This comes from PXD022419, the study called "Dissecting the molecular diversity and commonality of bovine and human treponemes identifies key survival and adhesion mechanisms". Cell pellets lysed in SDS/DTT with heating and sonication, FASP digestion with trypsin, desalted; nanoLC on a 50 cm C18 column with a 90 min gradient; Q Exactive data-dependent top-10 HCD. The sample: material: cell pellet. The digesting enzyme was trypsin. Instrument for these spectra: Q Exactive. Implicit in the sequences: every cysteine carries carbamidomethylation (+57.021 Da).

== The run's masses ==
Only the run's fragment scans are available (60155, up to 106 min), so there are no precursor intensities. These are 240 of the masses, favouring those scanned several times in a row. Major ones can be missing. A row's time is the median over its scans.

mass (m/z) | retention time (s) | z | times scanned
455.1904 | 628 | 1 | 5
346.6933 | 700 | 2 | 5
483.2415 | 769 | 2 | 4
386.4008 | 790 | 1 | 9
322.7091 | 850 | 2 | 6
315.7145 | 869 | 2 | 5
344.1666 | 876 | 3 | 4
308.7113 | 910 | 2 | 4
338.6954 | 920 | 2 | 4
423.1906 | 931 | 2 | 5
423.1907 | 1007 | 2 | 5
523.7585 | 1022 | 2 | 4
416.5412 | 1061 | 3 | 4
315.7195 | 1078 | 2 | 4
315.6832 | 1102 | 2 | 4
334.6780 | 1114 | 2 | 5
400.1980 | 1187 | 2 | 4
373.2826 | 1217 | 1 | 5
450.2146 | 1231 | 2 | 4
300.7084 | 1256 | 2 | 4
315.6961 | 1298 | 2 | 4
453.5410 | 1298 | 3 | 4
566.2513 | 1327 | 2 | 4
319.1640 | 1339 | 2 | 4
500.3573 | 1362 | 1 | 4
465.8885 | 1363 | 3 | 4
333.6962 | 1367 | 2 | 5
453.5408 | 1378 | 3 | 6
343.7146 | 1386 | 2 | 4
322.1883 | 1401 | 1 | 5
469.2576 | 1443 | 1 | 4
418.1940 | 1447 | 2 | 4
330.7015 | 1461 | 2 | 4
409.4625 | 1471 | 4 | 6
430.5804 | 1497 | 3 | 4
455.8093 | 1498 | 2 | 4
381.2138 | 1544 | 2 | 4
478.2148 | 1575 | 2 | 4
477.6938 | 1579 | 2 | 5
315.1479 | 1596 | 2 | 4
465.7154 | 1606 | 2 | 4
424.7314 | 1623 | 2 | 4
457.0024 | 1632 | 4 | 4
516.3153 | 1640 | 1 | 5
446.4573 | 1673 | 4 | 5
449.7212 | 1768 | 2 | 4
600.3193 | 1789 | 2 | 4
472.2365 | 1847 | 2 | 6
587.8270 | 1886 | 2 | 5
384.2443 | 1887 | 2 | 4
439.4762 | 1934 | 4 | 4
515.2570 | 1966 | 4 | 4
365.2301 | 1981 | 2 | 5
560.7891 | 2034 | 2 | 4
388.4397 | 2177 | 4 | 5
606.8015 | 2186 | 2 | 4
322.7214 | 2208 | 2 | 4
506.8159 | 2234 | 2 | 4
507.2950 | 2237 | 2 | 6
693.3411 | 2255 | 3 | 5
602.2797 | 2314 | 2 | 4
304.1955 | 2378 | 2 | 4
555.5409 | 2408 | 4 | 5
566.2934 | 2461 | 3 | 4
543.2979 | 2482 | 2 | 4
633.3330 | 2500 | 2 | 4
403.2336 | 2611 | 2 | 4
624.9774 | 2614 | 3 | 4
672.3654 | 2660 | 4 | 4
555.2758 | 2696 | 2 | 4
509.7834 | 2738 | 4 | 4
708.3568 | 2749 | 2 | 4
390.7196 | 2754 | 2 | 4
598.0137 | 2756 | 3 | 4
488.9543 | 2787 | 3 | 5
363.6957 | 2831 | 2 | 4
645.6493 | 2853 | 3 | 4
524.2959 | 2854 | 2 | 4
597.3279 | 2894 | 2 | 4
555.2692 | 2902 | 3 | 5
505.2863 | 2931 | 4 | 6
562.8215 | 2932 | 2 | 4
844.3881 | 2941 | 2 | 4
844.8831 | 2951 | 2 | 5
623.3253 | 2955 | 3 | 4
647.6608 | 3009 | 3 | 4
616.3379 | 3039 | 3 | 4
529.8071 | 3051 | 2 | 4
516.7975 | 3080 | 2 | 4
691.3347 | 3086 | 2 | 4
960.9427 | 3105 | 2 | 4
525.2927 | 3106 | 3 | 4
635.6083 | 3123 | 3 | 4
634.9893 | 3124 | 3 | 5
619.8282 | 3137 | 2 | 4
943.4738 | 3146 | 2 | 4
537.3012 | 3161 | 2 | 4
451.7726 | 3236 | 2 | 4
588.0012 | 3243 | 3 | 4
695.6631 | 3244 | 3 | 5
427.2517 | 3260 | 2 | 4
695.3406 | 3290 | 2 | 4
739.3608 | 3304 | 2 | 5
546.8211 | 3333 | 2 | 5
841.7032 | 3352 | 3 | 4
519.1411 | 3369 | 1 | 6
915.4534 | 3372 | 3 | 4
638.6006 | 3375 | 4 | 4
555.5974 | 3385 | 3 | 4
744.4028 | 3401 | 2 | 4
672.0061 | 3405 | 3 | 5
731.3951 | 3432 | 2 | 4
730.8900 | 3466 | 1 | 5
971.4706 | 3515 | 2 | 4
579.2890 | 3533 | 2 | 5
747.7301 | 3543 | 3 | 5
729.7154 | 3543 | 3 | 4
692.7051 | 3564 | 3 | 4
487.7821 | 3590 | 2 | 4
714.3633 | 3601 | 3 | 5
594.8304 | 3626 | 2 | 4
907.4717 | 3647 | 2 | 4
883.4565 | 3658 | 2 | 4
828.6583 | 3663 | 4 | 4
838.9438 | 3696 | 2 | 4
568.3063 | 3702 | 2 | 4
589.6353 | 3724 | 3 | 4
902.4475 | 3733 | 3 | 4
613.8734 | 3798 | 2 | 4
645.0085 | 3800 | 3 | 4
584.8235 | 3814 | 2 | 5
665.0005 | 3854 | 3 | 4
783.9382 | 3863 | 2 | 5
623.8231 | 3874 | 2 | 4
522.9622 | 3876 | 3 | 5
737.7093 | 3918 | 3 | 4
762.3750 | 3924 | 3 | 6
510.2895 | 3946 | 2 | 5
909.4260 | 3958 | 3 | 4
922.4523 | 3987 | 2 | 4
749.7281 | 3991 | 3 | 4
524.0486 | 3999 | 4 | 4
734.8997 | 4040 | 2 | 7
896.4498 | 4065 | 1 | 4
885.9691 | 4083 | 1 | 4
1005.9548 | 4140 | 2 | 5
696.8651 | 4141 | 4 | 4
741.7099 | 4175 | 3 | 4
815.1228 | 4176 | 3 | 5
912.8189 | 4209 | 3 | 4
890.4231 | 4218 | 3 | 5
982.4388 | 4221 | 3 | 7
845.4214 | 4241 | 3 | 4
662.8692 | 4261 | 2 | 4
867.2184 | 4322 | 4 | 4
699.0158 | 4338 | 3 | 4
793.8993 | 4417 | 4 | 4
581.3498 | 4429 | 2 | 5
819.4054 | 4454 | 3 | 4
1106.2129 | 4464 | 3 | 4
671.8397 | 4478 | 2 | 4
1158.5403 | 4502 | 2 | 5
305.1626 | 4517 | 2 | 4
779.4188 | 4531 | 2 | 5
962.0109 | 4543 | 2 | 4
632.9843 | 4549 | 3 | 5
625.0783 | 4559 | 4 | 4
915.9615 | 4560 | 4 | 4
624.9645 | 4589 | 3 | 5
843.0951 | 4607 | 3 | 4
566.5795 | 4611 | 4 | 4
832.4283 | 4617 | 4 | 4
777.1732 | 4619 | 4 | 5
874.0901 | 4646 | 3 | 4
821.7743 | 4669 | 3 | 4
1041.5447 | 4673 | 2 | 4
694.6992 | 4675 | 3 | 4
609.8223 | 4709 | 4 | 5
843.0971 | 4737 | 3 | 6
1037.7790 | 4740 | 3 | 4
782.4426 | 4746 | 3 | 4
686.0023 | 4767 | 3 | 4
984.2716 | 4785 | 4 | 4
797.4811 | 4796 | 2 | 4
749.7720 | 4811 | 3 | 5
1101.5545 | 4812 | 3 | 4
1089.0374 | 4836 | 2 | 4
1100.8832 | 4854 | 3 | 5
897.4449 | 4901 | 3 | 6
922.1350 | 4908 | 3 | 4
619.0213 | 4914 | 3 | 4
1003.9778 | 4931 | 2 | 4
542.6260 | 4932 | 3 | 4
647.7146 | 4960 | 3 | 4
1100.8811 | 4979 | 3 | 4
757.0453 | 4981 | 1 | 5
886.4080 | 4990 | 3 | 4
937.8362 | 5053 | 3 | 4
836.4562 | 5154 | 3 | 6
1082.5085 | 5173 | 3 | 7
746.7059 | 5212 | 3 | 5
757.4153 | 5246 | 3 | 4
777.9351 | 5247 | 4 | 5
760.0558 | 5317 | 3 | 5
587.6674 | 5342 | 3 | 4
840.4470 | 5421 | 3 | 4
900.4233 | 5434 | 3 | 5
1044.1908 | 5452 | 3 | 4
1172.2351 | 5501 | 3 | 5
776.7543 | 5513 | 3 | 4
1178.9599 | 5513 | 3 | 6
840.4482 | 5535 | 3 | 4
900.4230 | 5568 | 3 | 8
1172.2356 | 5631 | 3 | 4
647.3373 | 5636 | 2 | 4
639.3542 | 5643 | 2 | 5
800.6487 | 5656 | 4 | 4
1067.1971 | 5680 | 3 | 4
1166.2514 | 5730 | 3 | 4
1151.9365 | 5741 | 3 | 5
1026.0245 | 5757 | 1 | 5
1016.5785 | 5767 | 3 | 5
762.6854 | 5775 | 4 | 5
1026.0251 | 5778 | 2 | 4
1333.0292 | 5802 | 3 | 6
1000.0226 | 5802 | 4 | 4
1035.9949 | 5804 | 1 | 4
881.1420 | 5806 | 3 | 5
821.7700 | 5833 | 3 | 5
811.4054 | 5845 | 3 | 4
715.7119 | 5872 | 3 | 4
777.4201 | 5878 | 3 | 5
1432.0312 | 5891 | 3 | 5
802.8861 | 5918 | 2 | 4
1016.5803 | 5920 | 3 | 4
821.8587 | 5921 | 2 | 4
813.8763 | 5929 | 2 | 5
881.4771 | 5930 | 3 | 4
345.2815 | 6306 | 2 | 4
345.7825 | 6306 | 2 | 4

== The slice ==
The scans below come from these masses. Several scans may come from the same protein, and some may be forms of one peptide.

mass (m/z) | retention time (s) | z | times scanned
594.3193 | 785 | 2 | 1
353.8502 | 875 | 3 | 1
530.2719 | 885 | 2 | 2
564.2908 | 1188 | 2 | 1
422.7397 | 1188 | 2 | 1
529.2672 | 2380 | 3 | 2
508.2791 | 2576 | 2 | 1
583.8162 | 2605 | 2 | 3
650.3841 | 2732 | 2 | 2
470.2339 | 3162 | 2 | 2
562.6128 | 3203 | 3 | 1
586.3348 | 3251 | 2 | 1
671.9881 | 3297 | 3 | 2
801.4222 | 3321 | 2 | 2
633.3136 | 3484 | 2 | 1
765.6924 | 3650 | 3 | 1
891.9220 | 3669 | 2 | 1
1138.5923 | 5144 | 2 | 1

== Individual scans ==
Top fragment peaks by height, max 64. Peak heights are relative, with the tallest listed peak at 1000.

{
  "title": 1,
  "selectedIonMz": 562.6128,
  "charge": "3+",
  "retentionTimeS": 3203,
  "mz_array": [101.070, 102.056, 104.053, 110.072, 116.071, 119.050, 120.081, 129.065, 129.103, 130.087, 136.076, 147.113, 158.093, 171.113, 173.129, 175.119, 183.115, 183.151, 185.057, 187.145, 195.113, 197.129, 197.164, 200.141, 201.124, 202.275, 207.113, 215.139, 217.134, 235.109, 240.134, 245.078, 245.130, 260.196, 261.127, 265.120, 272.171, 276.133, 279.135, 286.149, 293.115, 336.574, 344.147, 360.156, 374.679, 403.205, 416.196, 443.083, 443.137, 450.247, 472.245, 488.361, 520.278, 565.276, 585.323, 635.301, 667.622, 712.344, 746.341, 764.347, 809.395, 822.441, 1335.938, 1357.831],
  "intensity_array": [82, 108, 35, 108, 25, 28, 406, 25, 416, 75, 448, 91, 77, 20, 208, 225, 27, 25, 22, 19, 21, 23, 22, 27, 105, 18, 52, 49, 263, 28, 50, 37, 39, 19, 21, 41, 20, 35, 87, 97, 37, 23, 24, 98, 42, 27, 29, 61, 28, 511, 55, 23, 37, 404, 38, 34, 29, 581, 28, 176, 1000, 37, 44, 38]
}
Top candidate: YEKVDEIPFDFQR - 0.99
Peak labels: 101.070 (Q immonium); 102.056 (E immonium); 120.081 (F immonium); 136.076 (Y immonium); 158.093 (y1-NH3); 175.119 (y1); 217.134 (int PF-CO); 245.078 (int DE); 245.130 (int PF); 265.120 (a2); 276.133 (int FQ); 286.149 (y2-NH3); 293.115 (b2); 344.147 (int VDE); 360.156 (int PFD); 403.205 (b3-H2O); 450.247 (y3); 472.245 (int EKVD); 520.278 (b4); 565.276 (y4); 635.301 (b5); 712.344 (y5); 746.341 (b6-H2O); 764.347 (b6); 809.395 (y6)

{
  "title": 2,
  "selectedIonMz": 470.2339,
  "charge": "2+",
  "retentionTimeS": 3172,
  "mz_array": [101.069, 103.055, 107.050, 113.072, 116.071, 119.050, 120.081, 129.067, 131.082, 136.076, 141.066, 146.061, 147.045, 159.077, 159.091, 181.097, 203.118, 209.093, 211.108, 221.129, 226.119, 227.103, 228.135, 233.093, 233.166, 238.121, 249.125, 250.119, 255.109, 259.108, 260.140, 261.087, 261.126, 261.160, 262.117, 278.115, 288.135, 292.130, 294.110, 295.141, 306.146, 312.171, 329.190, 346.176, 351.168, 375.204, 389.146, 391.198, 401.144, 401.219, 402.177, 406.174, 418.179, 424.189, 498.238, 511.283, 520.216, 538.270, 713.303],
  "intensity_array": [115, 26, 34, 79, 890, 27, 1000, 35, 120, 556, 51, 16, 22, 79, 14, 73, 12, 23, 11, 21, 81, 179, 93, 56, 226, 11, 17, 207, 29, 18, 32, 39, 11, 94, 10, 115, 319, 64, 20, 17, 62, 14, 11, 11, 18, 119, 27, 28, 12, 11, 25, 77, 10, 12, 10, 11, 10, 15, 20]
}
Top candidate: unidentified

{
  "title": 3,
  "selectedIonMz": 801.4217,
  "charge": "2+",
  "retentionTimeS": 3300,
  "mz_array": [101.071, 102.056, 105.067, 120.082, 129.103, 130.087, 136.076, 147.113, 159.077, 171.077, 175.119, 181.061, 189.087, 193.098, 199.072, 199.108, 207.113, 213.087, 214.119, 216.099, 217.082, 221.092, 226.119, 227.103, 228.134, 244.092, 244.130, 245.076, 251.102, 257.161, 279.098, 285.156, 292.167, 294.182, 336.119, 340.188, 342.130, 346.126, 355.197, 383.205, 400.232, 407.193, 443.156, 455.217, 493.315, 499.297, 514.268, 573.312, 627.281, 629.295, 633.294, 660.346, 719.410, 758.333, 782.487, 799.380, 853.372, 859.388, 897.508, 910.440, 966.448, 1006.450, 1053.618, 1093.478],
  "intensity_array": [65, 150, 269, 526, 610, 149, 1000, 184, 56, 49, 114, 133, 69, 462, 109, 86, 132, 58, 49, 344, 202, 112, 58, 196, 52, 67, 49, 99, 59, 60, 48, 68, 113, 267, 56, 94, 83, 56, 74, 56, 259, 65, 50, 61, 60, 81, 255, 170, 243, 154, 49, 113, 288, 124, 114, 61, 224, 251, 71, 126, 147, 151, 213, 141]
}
Top candidate: SADQFGVDAVIVPQR - 0.90
Peak labels: 101.071 (Q immonium); 120.082 (F immonium); 159.077 (b2); 175.119 (y1); 383.205 (y3-NH3); 400.232 (y3); 499.297 (y4); 782.487 (y7); 897.508 (y8); 1053.618 (y10)
Looks chimeric with: GYYKDPELTDESFTEDGYFK, 3+, precursor 802.02. Ions: 147.113 (y1); 221.092 (b2); 294.182 (y2); 514.268 (y4); 627.281 (b5); 629.295 (y5); 758.333 (y6); 853.372 (b7); 859.388 (y7); 1006.450 (y8)

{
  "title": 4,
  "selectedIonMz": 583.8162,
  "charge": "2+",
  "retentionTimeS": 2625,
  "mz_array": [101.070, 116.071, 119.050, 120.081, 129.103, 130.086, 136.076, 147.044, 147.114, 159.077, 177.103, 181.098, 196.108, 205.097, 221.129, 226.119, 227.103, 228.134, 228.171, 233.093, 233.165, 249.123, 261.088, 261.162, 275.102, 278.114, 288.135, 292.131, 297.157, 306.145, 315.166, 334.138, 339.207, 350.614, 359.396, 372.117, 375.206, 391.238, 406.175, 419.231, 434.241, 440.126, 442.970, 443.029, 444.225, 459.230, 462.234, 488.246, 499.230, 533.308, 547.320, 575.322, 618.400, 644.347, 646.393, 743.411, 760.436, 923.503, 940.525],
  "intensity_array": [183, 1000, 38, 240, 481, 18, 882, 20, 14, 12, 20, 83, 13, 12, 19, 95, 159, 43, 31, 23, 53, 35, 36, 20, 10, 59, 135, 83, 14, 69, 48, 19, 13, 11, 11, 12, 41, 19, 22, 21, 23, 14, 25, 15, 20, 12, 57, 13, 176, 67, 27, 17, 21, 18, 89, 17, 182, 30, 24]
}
Top candidate: VKGTFINYQP - 0.99
Peak labels: 101.070 (Q immonium); 116.071 (y1); 120.081 (F immonium); 136.076 (Y immonium); 159.077 (int GT); 221.129 (int TF-CO); 226.119 (y2-H2O); 227.103 (y2-NH3); 228.134 (int IN); 228.171 (b2); 233.165 (int FI-CO); 249.123 (int TF); 261.162 (int FI); 278.114 (int NY); 288.135 (int GTF-H2O); 292.131 (int YQ); 306.145 (int GTF); 375.206 (int FIN); 406.175 (int NYQ); 419.231 (int GTFI); 434.241 (int KGTF); 533.308 (b5); 618.400 (a6); 646.393 (b6); 743.411 (b7-NH3); 760.436 (b7); 923.503 (b8)

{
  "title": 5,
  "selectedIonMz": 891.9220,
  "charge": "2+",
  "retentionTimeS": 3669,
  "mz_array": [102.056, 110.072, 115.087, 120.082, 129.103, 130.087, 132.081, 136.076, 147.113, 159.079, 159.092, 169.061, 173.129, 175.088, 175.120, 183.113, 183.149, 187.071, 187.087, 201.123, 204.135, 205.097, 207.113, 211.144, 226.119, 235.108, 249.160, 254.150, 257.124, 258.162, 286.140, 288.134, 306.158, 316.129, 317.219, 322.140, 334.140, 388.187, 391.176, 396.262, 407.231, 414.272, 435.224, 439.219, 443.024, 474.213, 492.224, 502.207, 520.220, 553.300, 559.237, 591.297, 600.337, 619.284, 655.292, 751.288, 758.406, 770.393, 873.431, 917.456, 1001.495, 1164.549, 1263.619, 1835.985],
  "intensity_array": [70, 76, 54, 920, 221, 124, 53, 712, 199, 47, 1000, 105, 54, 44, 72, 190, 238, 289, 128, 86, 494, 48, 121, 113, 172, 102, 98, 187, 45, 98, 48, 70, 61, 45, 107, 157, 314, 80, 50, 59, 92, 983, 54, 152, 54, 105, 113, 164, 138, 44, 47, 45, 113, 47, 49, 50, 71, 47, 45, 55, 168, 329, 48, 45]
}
Top candidate: EGFWVYGADASGEPIGK - 0.99
Peak labels: 102.056 (a1); 120.082 (F immonium); 129.103 (y1-H2O); 130.087 (y1-NH3); 136.076 (Y immonium); 147.113 (y1); 159.079 (a2); 159.092 (W immonium); 169.061 (b2-H2O); 183.149 (int PI-CO); 187.071 (b2); 204.135 (y2); 205.097 (int GF); 211.144 (int PI); 316.129 (b3-H2O); 317.219 (y3); 334.140 (b3); 391.176 (int GFW); 396.262 (y4-H2O); 414.272 (y4); 492.224 (a4); 502.207 (b4-H2O); 520.220 (b4); 591.297 (a5); 600.337 (y6); 619.284 (b5); 758.406 (y8); 873.431 (y9); 1001.495 (y11); 1164.549 (y12); 1263.619 (y13)

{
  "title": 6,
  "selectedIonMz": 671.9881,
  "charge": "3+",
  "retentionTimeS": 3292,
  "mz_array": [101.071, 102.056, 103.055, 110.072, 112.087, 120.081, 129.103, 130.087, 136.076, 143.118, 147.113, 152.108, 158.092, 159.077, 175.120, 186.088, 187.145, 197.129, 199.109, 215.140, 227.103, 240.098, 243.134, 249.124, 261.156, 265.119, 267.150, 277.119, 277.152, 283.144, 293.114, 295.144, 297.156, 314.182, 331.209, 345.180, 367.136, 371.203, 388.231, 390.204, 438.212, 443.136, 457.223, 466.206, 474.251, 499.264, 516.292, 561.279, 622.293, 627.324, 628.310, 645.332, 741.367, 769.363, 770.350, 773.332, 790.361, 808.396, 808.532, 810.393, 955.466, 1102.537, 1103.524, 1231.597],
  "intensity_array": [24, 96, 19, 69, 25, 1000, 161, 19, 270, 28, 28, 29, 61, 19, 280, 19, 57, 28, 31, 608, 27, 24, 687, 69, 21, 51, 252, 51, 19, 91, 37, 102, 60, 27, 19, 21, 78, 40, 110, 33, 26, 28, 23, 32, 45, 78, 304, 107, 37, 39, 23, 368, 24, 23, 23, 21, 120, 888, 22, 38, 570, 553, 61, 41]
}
Top candidate: DGGHVVGFLGDGINDSPAMR - 0.90
Peak labels: 110.072 (H immonium); 112.087 (R-NH3 immonium); 120.081 (F immonium); 158.092 (y1-NH3); 175.120 (y1); 283.144 (b6^2+); 367.136 (b4); 438.212 (a5); 457.223 (y4-NH3); 466.206 (b5); 474.251 (y4); 561.279 (y5); 622.293 (b7); 741.367 (a8); 769.363 (b8); 773.332 (y7-NH3); 790.361 (y7)
Looks chimeric with: LEFFYEQGGVR, 2+, precursor 672.83. Ions: 243.134 (b2); 331.209 (y3); 388.231 (y4); 390.204 (b3); 516.292 (y5); 645.332 (y6); 808.396 (y7); 955.466 (y8); 1102.537 (y9)

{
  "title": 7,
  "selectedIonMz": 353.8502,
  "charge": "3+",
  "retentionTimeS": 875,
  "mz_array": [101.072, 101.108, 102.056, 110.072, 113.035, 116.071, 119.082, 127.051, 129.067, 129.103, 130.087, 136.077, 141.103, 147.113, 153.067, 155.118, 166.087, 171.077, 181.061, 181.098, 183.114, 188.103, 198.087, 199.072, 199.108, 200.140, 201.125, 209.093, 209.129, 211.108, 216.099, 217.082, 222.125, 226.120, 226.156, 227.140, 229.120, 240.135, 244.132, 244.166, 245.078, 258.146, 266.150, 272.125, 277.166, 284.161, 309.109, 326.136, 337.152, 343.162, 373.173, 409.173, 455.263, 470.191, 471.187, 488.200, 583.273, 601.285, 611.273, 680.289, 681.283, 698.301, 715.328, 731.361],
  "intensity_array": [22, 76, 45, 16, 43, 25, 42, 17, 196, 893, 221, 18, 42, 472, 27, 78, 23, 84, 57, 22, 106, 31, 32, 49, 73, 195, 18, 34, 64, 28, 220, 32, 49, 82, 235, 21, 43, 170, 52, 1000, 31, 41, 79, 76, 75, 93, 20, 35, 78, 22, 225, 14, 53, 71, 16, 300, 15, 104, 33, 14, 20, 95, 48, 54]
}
Top candidate: TNIDEKDPK - 0.99
Peak labels: 101.108 (K immonium); 102.056 (E immonium); 129.103 (y1-H2O); 130.087 (y1-NH3); 147.113 (y1); 188.103 (a2); 198.087 (b2-H2O); 199.072 (b2-NH3); 216.099 (b2); 226.156 (y2-H2O); 227.140 (y2-NH3); 244.166 (y2); 343.162 (int NID); 373.173 (int DEK); 488.200 (int DEKD); 731.361 (y6)

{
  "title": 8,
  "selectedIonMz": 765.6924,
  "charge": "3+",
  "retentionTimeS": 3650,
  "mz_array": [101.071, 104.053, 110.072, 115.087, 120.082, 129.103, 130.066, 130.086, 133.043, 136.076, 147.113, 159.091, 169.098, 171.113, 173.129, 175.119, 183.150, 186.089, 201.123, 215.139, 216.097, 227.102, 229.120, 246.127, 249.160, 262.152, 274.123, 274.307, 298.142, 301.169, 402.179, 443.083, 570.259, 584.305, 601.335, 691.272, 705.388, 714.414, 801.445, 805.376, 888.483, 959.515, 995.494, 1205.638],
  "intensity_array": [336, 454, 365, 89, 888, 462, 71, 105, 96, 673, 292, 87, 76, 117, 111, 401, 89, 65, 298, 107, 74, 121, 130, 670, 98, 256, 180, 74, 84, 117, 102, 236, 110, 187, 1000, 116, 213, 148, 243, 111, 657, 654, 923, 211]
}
Top candidate: CIQSSDAQLDSMASSLPESLR - 0.90
Peak labels: 101.071 (Q immonium); 104.053 (M immonium); 133.043 (a1); 173.129 (int SL-CO); 175.119 (y1); 201.123 (int SL); 216.097 (int QS); 227.102 (int PE); 229.120 (int LD); 246.127 (a2); 274.123 (b2); 301.169 (y5^2+); 402.179 (b3); 584.305 (y5-NH3); 601.335 (y5); 691.272 (b6); 714.414 (y6); 801.445 (y7); 888.483 (y8); 959.515 (y9)

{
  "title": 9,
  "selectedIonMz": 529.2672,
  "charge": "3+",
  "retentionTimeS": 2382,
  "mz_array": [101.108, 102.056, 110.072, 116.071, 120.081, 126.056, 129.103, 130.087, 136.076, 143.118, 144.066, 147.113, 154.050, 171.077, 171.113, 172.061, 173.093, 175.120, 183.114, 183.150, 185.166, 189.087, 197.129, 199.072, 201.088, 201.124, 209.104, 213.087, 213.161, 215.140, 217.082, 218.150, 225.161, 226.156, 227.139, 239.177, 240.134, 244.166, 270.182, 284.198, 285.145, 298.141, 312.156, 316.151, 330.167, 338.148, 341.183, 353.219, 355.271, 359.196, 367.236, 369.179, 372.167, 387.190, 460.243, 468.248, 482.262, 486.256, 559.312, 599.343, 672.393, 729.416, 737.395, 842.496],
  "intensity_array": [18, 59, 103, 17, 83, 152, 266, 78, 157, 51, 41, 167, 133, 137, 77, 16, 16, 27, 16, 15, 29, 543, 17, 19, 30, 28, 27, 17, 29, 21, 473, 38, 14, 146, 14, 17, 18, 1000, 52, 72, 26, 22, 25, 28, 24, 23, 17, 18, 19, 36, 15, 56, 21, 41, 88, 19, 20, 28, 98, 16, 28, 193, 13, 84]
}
Top candidate: HAYLNSYYQTGLR - 0.40
Peak labels: 110.072 (H immonium); 136.076 (Y immonium); 175.120 (y1); 209.104 (b2); 372.167 (b3); 737.395 (y6)
Looks chimeric with: SELGLVTDPK, 2+, precursor 529.79. Ions: 147.113 (y1); 217.082 (b2); 244.166 (y2); 330.167 (b3); 387.190 (b4); 460.243 (y4); 559.312 (y5); 599.343 (b6); 672.393 (y6); 729.416 (y7); 842.496 (y8)

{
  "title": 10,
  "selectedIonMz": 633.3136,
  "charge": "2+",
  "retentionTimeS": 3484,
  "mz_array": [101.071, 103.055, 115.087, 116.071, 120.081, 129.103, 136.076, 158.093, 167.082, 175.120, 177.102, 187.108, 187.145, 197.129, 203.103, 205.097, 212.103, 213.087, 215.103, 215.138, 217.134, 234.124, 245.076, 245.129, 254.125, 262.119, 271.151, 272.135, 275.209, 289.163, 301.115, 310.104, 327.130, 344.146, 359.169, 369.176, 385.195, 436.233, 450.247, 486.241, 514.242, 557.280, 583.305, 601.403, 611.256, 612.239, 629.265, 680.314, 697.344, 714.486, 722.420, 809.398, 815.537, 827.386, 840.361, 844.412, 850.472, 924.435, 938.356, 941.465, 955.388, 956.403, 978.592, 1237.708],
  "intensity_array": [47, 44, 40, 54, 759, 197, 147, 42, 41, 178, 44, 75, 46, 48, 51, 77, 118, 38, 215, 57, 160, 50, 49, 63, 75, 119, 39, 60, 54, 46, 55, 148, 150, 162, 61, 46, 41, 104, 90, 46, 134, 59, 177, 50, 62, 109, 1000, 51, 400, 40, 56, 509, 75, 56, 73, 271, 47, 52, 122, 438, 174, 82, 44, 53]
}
Compared with scan 1, this peptide measures about 420.20 Da lighter. Shared peaks include that scan's y1, y3 and y6. Moved by the same mass: scan 1's b5 to 215.103 (b2 here), b6 to 344.146 (b3 here).
Top candidate: VDEIPFDFQR - 0.99
Peak labels: 101.071 (Q immonium); 120.081 (F immonium); 158.093 (y1-NH3); 175.120 (y1); 187.108 (a2); 215.103 (b2); 344.146 (b3); 450.247 (y3); 809.398 (y6)
Looks chimeric with: NRNEDPNDPFNFFNR, 3+, precursor 632.62. Ions: 271.151 (b2); 289.163 (y2); 385.195 (b3); 436.233 (y3); 514.242 (b4); 583.305 (y4); 629.265 (b5); 697.344 (y5); 840.361 (b7); 844.412 (y6); 941.465 (y7); 955.388 (b8)

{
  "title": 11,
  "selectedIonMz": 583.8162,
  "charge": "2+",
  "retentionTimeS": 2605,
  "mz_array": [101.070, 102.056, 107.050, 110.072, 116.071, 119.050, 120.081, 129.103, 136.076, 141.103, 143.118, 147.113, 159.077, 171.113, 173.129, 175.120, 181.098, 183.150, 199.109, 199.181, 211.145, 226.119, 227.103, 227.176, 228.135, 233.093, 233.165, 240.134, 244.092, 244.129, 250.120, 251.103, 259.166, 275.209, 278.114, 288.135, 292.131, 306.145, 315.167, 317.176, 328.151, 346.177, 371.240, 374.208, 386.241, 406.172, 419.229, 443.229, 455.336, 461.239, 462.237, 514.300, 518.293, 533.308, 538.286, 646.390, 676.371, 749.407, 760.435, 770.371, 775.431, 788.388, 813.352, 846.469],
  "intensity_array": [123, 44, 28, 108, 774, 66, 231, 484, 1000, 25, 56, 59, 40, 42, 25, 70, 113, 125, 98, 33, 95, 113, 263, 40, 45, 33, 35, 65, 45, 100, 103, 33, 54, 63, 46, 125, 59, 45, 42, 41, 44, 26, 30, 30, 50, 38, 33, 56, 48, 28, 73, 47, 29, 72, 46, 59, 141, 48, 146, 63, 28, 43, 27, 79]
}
The same precursor as scan 4 and at about the same time. Recurring here: scan 4's b5, b6, b7 and y1.
Top candidate: VKGTFINYQP - 0.99
Peak labels: 101.070 (Q immonium); 116.071 (y1); 120.081 (F immonium); 136.076 (Y immonium); 159.077 (int GT); 211.145 (b2-NH3); 226.119 (y2-H2O); 227.103 (y2-NH3); 228.135 (int IN); 244.129 (y2); 250.120 (int NY-CO); 278.114 (int NY); 288.135 (int GTF-H2O); 292.131 (int YQ); 306.145 (int GTF); 386.241 (b4); 406.172 (int NYQ); 419.229 (int GTFI); 533.308 (b5); 646.390 (b6); 760.435 (b7)
Looks chimeric with: TPEPIYSIAVSANEKK, 3+, precursor 582.98. Ions: 147.113 (y1); 199.109 (b2); 275.209 (y2); 328.151 (b3); 518.293 (y4); 538.286 (b5); 775.431 (y7); 788.388 (b7); 846.469 (y8)

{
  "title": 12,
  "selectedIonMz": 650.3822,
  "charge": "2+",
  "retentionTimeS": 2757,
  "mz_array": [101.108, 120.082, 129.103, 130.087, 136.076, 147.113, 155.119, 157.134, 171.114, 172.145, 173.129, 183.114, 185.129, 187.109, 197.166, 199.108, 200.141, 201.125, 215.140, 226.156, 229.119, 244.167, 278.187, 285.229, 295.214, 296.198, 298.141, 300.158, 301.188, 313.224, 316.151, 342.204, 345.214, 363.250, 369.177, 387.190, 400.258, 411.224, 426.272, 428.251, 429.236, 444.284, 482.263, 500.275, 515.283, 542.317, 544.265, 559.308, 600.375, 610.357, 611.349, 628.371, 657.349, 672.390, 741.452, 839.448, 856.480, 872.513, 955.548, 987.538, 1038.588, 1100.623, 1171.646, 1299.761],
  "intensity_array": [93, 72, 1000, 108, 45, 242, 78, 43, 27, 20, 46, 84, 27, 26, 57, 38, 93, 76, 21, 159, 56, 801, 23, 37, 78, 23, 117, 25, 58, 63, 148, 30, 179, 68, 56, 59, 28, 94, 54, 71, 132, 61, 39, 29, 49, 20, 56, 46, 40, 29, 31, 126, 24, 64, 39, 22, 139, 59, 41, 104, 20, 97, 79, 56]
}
Top candidate: KAIDSILDVTPK - 0.99
Peak labels: 101.108 (a1); 129.103 (y1-H2O); 130.087 (y1-NH3); 147.113 (y1); 157.134 (int AI-CO); 171.114 (int TP-CO); 172.145 (a2); 173.129 (int SI-CO); 183.114 (b2-NH3); 185.129 (int AI); 199.108 (int TP); 200.141 (b2); 201.125 (int SI); 226.156 (y2-H2O); 229.119 (int ID); 244.167 (y2); 285.229 (a3); 295.214 (b3-H2O); 296.198 (b3-NH3); 298.141 (int IDS-H2O); 300.158 (int AID); 313.224 (b3); 316.151 (int IDS); 342.204 (int ILD); 345.214 (y3); 387.190 (int AIDS); 400.258 (a4); 411.224 (b4-NH3); 426.272 (y4-H2O); 428.251 (b4); 429.236 (int IDSI); 444.284 (y4); 515.283 (b5); 559.308 (y5); 600.375 (a6); 610.357 (b6-H2O); 628.371 (b6); 672.390 (y6); 741.452 (b7); 839.448 (b8-NH3); 856.480 (b8); 872.513 (y8); 955.548 (b9); 987.538 (y9); 1038.588 (b10-H2O); 1100.623 (y10); 1299.761 (parent)

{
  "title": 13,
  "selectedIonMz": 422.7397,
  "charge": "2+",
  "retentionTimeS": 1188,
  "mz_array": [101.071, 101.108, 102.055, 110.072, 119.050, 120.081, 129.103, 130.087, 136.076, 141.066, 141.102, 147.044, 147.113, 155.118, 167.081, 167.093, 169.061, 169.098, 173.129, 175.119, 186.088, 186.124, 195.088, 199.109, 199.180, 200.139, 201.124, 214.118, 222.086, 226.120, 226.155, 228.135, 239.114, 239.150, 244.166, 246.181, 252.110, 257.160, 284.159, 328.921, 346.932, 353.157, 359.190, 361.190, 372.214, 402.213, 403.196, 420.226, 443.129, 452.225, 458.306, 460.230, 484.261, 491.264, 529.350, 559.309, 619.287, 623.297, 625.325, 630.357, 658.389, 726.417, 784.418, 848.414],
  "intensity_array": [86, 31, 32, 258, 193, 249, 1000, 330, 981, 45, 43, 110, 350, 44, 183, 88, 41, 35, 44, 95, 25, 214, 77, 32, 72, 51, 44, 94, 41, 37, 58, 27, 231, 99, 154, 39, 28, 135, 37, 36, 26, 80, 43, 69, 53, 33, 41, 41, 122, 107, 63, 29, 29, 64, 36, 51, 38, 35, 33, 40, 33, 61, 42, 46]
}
Top candidate: THNVFVK - 0.99
Peak labels: 101.108 (K immonium); 110.072 (H immonium); 120.081 (F immonium); 129.103 (y1-H2O); 130.087 (y1-NH3); 147.113 (y1); 239.114 (b2); 246.181 (y2); 353.157 (b3); 361.190 (int NVF); 372.214 (y6^2+); 452.225 (b4)

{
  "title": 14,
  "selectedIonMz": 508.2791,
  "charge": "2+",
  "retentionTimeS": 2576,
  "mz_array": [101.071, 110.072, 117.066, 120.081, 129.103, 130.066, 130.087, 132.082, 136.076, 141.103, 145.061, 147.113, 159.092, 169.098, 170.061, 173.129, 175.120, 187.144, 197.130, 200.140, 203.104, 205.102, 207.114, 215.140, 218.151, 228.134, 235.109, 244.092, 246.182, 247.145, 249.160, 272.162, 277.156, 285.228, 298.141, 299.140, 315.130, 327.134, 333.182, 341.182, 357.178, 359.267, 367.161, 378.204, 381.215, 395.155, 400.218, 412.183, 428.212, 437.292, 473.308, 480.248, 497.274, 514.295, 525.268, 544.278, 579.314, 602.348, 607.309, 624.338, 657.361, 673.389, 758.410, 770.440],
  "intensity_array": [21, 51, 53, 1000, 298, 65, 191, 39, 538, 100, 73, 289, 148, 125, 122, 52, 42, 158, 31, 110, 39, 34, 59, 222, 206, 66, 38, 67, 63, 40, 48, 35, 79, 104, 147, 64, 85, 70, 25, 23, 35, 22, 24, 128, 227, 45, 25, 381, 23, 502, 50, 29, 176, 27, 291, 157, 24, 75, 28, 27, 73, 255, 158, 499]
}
Top candidate: SGITLYYAK - 0.99
Peak labels: 117.066 (a2); 129.103 (y1-H2O); 130.087 (y1-NH3); 136.076 (Y immonium); 145.061 (b2); 147.113 (y1); 200.140 (y2-H2O); 218.151 (y2); 272.162 (int GIT); 341.182 (b4-H2O); 378.204 (int TLY); 381.215 (y3); 544.278 (y4); 657.361 (y5); 758.410 (y6)
Looks chimeric with: VFPAENIVK, 2+, precursor 508.80. Ions: 246.182 (y2); 247.145 (b2); 359.267 (y3); 473.308 (y4); 602.348 (y5); 673.389 (y6); 770.440 (y7)

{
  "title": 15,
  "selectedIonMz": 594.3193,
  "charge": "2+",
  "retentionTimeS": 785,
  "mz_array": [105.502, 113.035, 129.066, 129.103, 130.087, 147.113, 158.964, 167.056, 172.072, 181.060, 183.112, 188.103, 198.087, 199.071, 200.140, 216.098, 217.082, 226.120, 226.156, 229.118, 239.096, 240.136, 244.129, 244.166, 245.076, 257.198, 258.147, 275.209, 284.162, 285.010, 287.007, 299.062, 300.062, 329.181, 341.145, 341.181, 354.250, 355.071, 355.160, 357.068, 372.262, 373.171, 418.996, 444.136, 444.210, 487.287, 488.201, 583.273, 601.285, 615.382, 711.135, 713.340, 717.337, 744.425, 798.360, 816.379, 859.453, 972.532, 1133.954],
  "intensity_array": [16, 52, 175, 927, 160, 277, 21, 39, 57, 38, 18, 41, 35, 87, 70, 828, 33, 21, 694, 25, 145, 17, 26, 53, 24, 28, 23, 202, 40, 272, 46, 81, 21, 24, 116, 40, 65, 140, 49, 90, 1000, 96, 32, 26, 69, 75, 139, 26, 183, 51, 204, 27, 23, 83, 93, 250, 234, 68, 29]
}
Compared with scan 7, the neutral mass is about 128.10 Da heavier. Recurring here: that scan's b2 and y1. Shifted by that mass: that scan's y2 to 372.262 (y3 here), y6 to 859.453 (y7 here).
Top candidate: TNIDEKDPKK - 0.99
Peak labels: 129.103 (y1-H2O); 130.087 (y1-NH3); 147.113 (y1); 188.103 (a2); 198.087 (b2-H2O); 199.071 (b2-NH3); 216.098 (b2); 217.082 (int DE-CO); 226.156 (int PK); 229.118 (int ID); 240.136 (int EK-H2O); 244.129 (int KD); 245.076 (int DE); 257.198 (y2-H2O); 258.147 (int EK); 275.209 (y2); 329.181 (b3); 341.181 (int KDP); 354.250 (y3-H2O); 355.160 (int DEK-H2O); 372.262 (y3); 373.171 (int DEK); 444.210 (b4); 487.287 (y4); 488.201 (int DEKD); 615.382 (y5); 744.425 (y6); 798.360 (b7-H2O); 816.379 (b7); 859.453 (y7); 972.532 (y8)

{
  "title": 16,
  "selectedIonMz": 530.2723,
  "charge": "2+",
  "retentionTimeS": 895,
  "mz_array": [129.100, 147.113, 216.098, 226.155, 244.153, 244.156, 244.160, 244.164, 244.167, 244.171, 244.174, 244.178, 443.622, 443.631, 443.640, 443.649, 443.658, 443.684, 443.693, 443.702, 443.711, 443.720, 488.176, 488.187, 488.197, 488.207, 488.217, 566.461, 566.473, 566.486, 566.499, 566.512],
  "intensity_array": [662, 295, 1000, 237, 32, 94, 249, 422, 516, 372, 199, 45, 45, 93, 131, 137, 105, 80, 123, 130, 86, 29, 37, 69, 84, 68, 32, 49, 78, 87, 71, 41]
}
Same neutral mass as scan 7, at another charge and at about the same time. Shared peaks include that scan's b2, y1 and y2.
Top candidate: TNIDEKDPK - 0.90
Peak labels: 147.113 (y1); 216.098 (b2); 226.155 (y2-H2O); 244.167 (y2); 488.197 (int DEKD)

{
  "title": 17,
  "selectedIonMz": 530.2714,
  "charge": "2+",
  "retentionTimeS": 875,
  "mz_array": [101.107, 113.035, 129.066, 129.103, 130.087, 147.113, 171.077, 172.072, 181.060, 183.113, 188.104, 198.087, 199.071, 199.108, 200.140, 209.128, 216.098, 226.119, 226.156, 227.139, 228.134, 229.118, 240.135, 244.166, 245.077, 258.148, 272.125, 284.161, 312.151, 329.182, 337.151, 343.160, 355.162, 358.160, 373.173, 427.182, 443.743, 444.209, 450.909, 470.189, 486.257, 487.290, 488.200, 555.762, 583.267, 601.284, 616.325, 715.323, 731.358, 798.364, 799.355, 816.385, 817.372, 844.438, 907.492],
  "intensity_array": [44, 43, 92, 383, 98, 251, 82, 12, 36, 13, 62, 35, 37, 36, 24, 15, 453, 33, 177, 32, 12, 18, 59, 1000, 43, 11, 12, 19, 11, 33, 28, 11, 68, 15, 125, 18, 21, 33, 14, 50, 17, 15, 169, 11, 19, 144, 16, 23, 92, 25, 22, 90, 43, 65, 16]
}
Same neutral mass as scan 7, at another charge and at about the same time. Recurring here: that scan's b2, y1, y2 and y6.
Top candidate: TNIDEKDPK - 0.99
Peak labels: 101.107 (K immonium); 129.103 (y1-H2O); 130.087 (y1-NH3); 147.113 (y1); 188.104 (a2); 198.087 (b2-H2O); 199.071 (b2-NH3); 200.140 (int NI-CO); 216.098 (b2); 226.156 (y2-H2O); 227.139 (y2-NH3); 228.134 (int NI); 229.118 (int ID); 244.166 (y2); 245.077 (int DE); 329.182 (b3); 343.160 (int NID); 355.162 (int DEK-H2O); 358.160 (int IDE); 373.173 (int DEK); 427.182 (b4-NH3); 444.209 (b4); 486.257 (int IDEK); 487.290 (y4); 488.200 (int DEKD); 616.325 (y5); 731.358 (y6); 798.364 (b7-H2O); 799.355 (b7-NH3); 816.385 (b7); 844.438 (y7)

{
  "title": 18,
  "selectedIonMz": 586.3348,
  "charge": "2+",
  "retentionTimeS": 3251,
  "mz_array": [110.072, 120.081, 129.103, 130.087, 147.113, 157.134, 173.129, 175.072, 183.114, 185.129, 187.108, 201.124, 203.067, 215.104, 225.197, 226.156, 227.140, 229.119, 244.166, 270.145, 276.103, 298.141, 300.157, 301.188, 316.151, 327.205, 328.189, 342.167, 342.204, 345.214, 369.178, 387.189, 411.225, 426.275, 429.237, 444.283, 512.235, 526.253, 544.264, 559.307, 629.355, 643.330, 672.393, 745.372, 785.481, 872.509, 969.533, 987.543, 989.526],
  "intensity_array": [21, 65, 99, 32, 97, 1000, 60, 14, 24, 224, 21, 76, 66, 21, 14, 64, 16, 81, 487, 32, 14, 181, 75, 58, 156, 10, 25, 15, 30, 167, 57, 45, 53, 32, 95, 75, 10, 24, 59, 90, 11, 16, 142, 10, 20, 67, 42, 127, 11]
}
Against scan 12, this peptide measures about 128.09 Da lighter. The peaks in common include that scan's y1, y2, y3, y4, y5, y6, y8 and y9. Shifted by that mass: that scan's b3 to 185.129 (b2 here), b4 to 300.157 (b3 here), b5 to 387.189 (b4 here).
Top candidate: AIDSILDVTPK - 0.99
Peak labels: 129.103 (y1-H2O); 130.087 (y1-NH3); 147.113 (y1); 157.134 (a2); 173.129 (int SI-CO); 175.072 (int DS-CO); 183.114 (int SI-H2O); 185.129 (b2); 187.108 (int DV-CO); 201.124 (int SI); 203.067 (int DS); 215.104 (int DV); 226.156 (y2-H2O); 227.140 (y2-NH3); 229.119 (int ID); 244.166 (y2); 298.141 (int IDS-H2O); 300.157 (b3); 316.151 (int IDS); 327.205 (y3-H2O); 328.189 (y3-NH3); 342.204 (int ILD); 345.214 (y3); 369.178 (b4-H2O); 387.189 (b4); 426.275 (y4-H2O); 429.237 (int IDSI); 444.283 (y4); 559.307 (y5); 672.393 (y6); 785.481 (y7); 872.509 (y8); 969.533 (y9-H2O); 987.543 (y9)

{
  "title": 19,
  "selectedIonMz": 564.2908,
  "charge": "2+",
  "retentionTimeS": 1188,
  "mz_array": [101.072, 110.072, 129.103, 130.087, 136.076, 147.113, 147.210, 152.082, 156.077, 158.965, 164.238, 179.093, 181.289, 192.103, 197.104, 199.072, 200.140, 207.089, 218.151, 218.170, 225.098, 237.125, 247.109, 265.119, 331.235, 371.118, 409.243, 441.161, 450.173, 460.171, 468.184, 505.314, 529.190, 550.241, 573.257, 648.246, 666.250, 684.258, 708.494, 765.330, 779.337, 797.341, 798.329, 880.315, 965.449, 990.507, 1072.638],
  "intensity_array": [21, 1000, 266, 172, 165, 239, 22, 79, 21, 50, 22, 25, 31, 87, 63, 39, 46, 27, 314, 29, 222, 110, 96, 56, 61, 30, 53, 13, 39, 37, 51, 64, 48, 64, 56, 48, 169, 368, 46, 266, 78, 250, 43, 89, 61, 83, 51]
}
Top candidate: HSAGDSEIIAK - 0.99
Peak labels: 110.072 (H immonium); 129.103 (y1-H2O); 130.087 (y1-NH3); 147.113 (y1); 197.104 (a2); 200.140 (y2-H2O); 207.089 (b2-H2O); 218.151 (y2); 225.098 (b2); 331.235 (y3); 450.173 (b5-H2O); 468.184 (b5); 666.250 (b7-H2O); 684.258 (b7); 779.337 (b8-H2O); 797.341 (b8); 990.507 (y10)

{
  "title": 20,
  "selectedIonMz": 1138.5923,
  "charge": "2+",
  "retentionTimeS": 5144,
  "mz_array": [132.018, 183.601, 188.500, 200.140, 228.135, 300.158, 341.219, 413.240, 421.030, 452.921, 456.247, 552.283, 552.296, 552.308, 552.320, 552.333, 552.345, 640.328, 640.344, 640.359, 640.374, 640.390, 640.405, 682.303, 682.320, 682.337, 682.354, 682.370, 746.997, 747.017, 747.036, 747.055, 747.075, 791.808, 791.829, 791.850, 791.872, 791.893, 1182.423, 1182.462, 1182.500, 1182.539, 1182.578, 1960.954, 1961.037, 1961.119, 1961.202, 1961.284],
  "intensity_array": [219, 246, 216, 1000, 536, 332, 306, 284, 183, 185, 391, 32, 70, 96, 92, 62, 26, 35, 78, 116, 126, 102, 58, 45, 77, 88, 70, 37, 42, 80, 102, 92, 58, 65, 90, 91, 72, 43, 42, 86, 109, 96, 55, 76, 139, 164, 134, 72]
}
Top candidate: NLLDIAIVEAANEELDTASFK - 0.60
Peak labels: 200.140 (a2); 228.135 (b2); 300.158 (int DIA); 341.219 (b3); 413.240 (int LDIA); 456.247 (b4); 552.308 (b5-NH3); 640.359 (b6)

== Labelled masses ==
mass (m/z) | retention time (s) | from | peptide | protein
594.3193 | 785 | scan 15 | TNIDEKDPKK | BMP family ABC transporter substrate-binding protein (A0AAE6M7N3)
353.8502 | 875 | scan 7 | TNIDEKDPK | BMP family ABC transporter substrate-binding protein (A0AAE6M7N3)
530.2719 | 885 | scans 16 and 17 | TNIDEKDPK | BMP family ABC transporter substrate-binding protein (A0AAE6M7N3)
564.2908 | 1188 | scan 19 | HSAGDSEIIAK | rlmB
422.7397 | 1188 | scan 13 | THNVFVK | mgtA
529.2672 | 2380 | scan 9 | HAYLNSYYQTGLR (only a guess) | mgtA, if the peptide is right
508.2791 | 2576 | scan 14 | SGITLYYAK | rlmB
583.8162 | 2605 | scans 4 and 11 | VKGTFINYQP | BMP family ABC transporter substrate-binding protein (A0AAE6M7N3)
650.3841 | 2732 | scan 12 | KAIDSILDVTPK | BMP family ABC transporter substrate-binding protein (A0AAE6M7N3)
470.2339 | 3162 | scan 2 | unknown | -
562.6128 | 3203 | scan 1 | YEKVDEIPFDFQR | mgtA
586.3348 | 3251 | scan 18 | AIDSILDVTPK | BMP family ABC transporter substrate-binding protein (A0AAE6M7N3)
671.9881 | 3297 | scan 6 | DGGHVVGFLGDGINDSPAMR | mgtA
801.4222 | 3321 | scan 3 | SADQFGVDAVIVPQR | rlmB
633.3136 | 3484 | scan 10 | VDEIPFDFQR | mgtA
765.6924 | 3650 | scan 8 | CIQSSDAQLDSMASSLPESLR | rlmB
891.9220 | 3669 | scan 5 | EGFWVYGADASGEPIGK | rlmB
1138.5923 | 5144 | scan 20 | NLLDIAIVEAANEELDTASFK (uncertain) | mgtA, if the peptide is right

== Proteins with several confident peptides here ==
- Scans 1, 6, 10 and 13: 4 peptides of Magnesium-importing ATPase (mgtA, A0A0B7GW35, Treponema phagedenis). These scans cover residues 244-256, 417-423 and 438-457 of its 719 residues. Scans 9 and 20 may belong here too.
- Scans 3, 5, 8, 14 and 19: 5 peptides of 23S rRNA (Guanosine(2251)-2'-O)-methyltransferase RlmB (rlmB, A0A0B7GUS9, Treponema phagedenis). These scans cover residues 23-31, 50-70, 127-152 and 179-195 of its 255 residues.
- Scans 4, 7, 11, 12, 15, 16, 17 and 18: 5 peptides of BMP family ABC transporter substrate-binding protein (FUT82_12460, A0AAE6M7N3, Treponema phagedenis). These scans cover residues 353-383 of its 383 residues.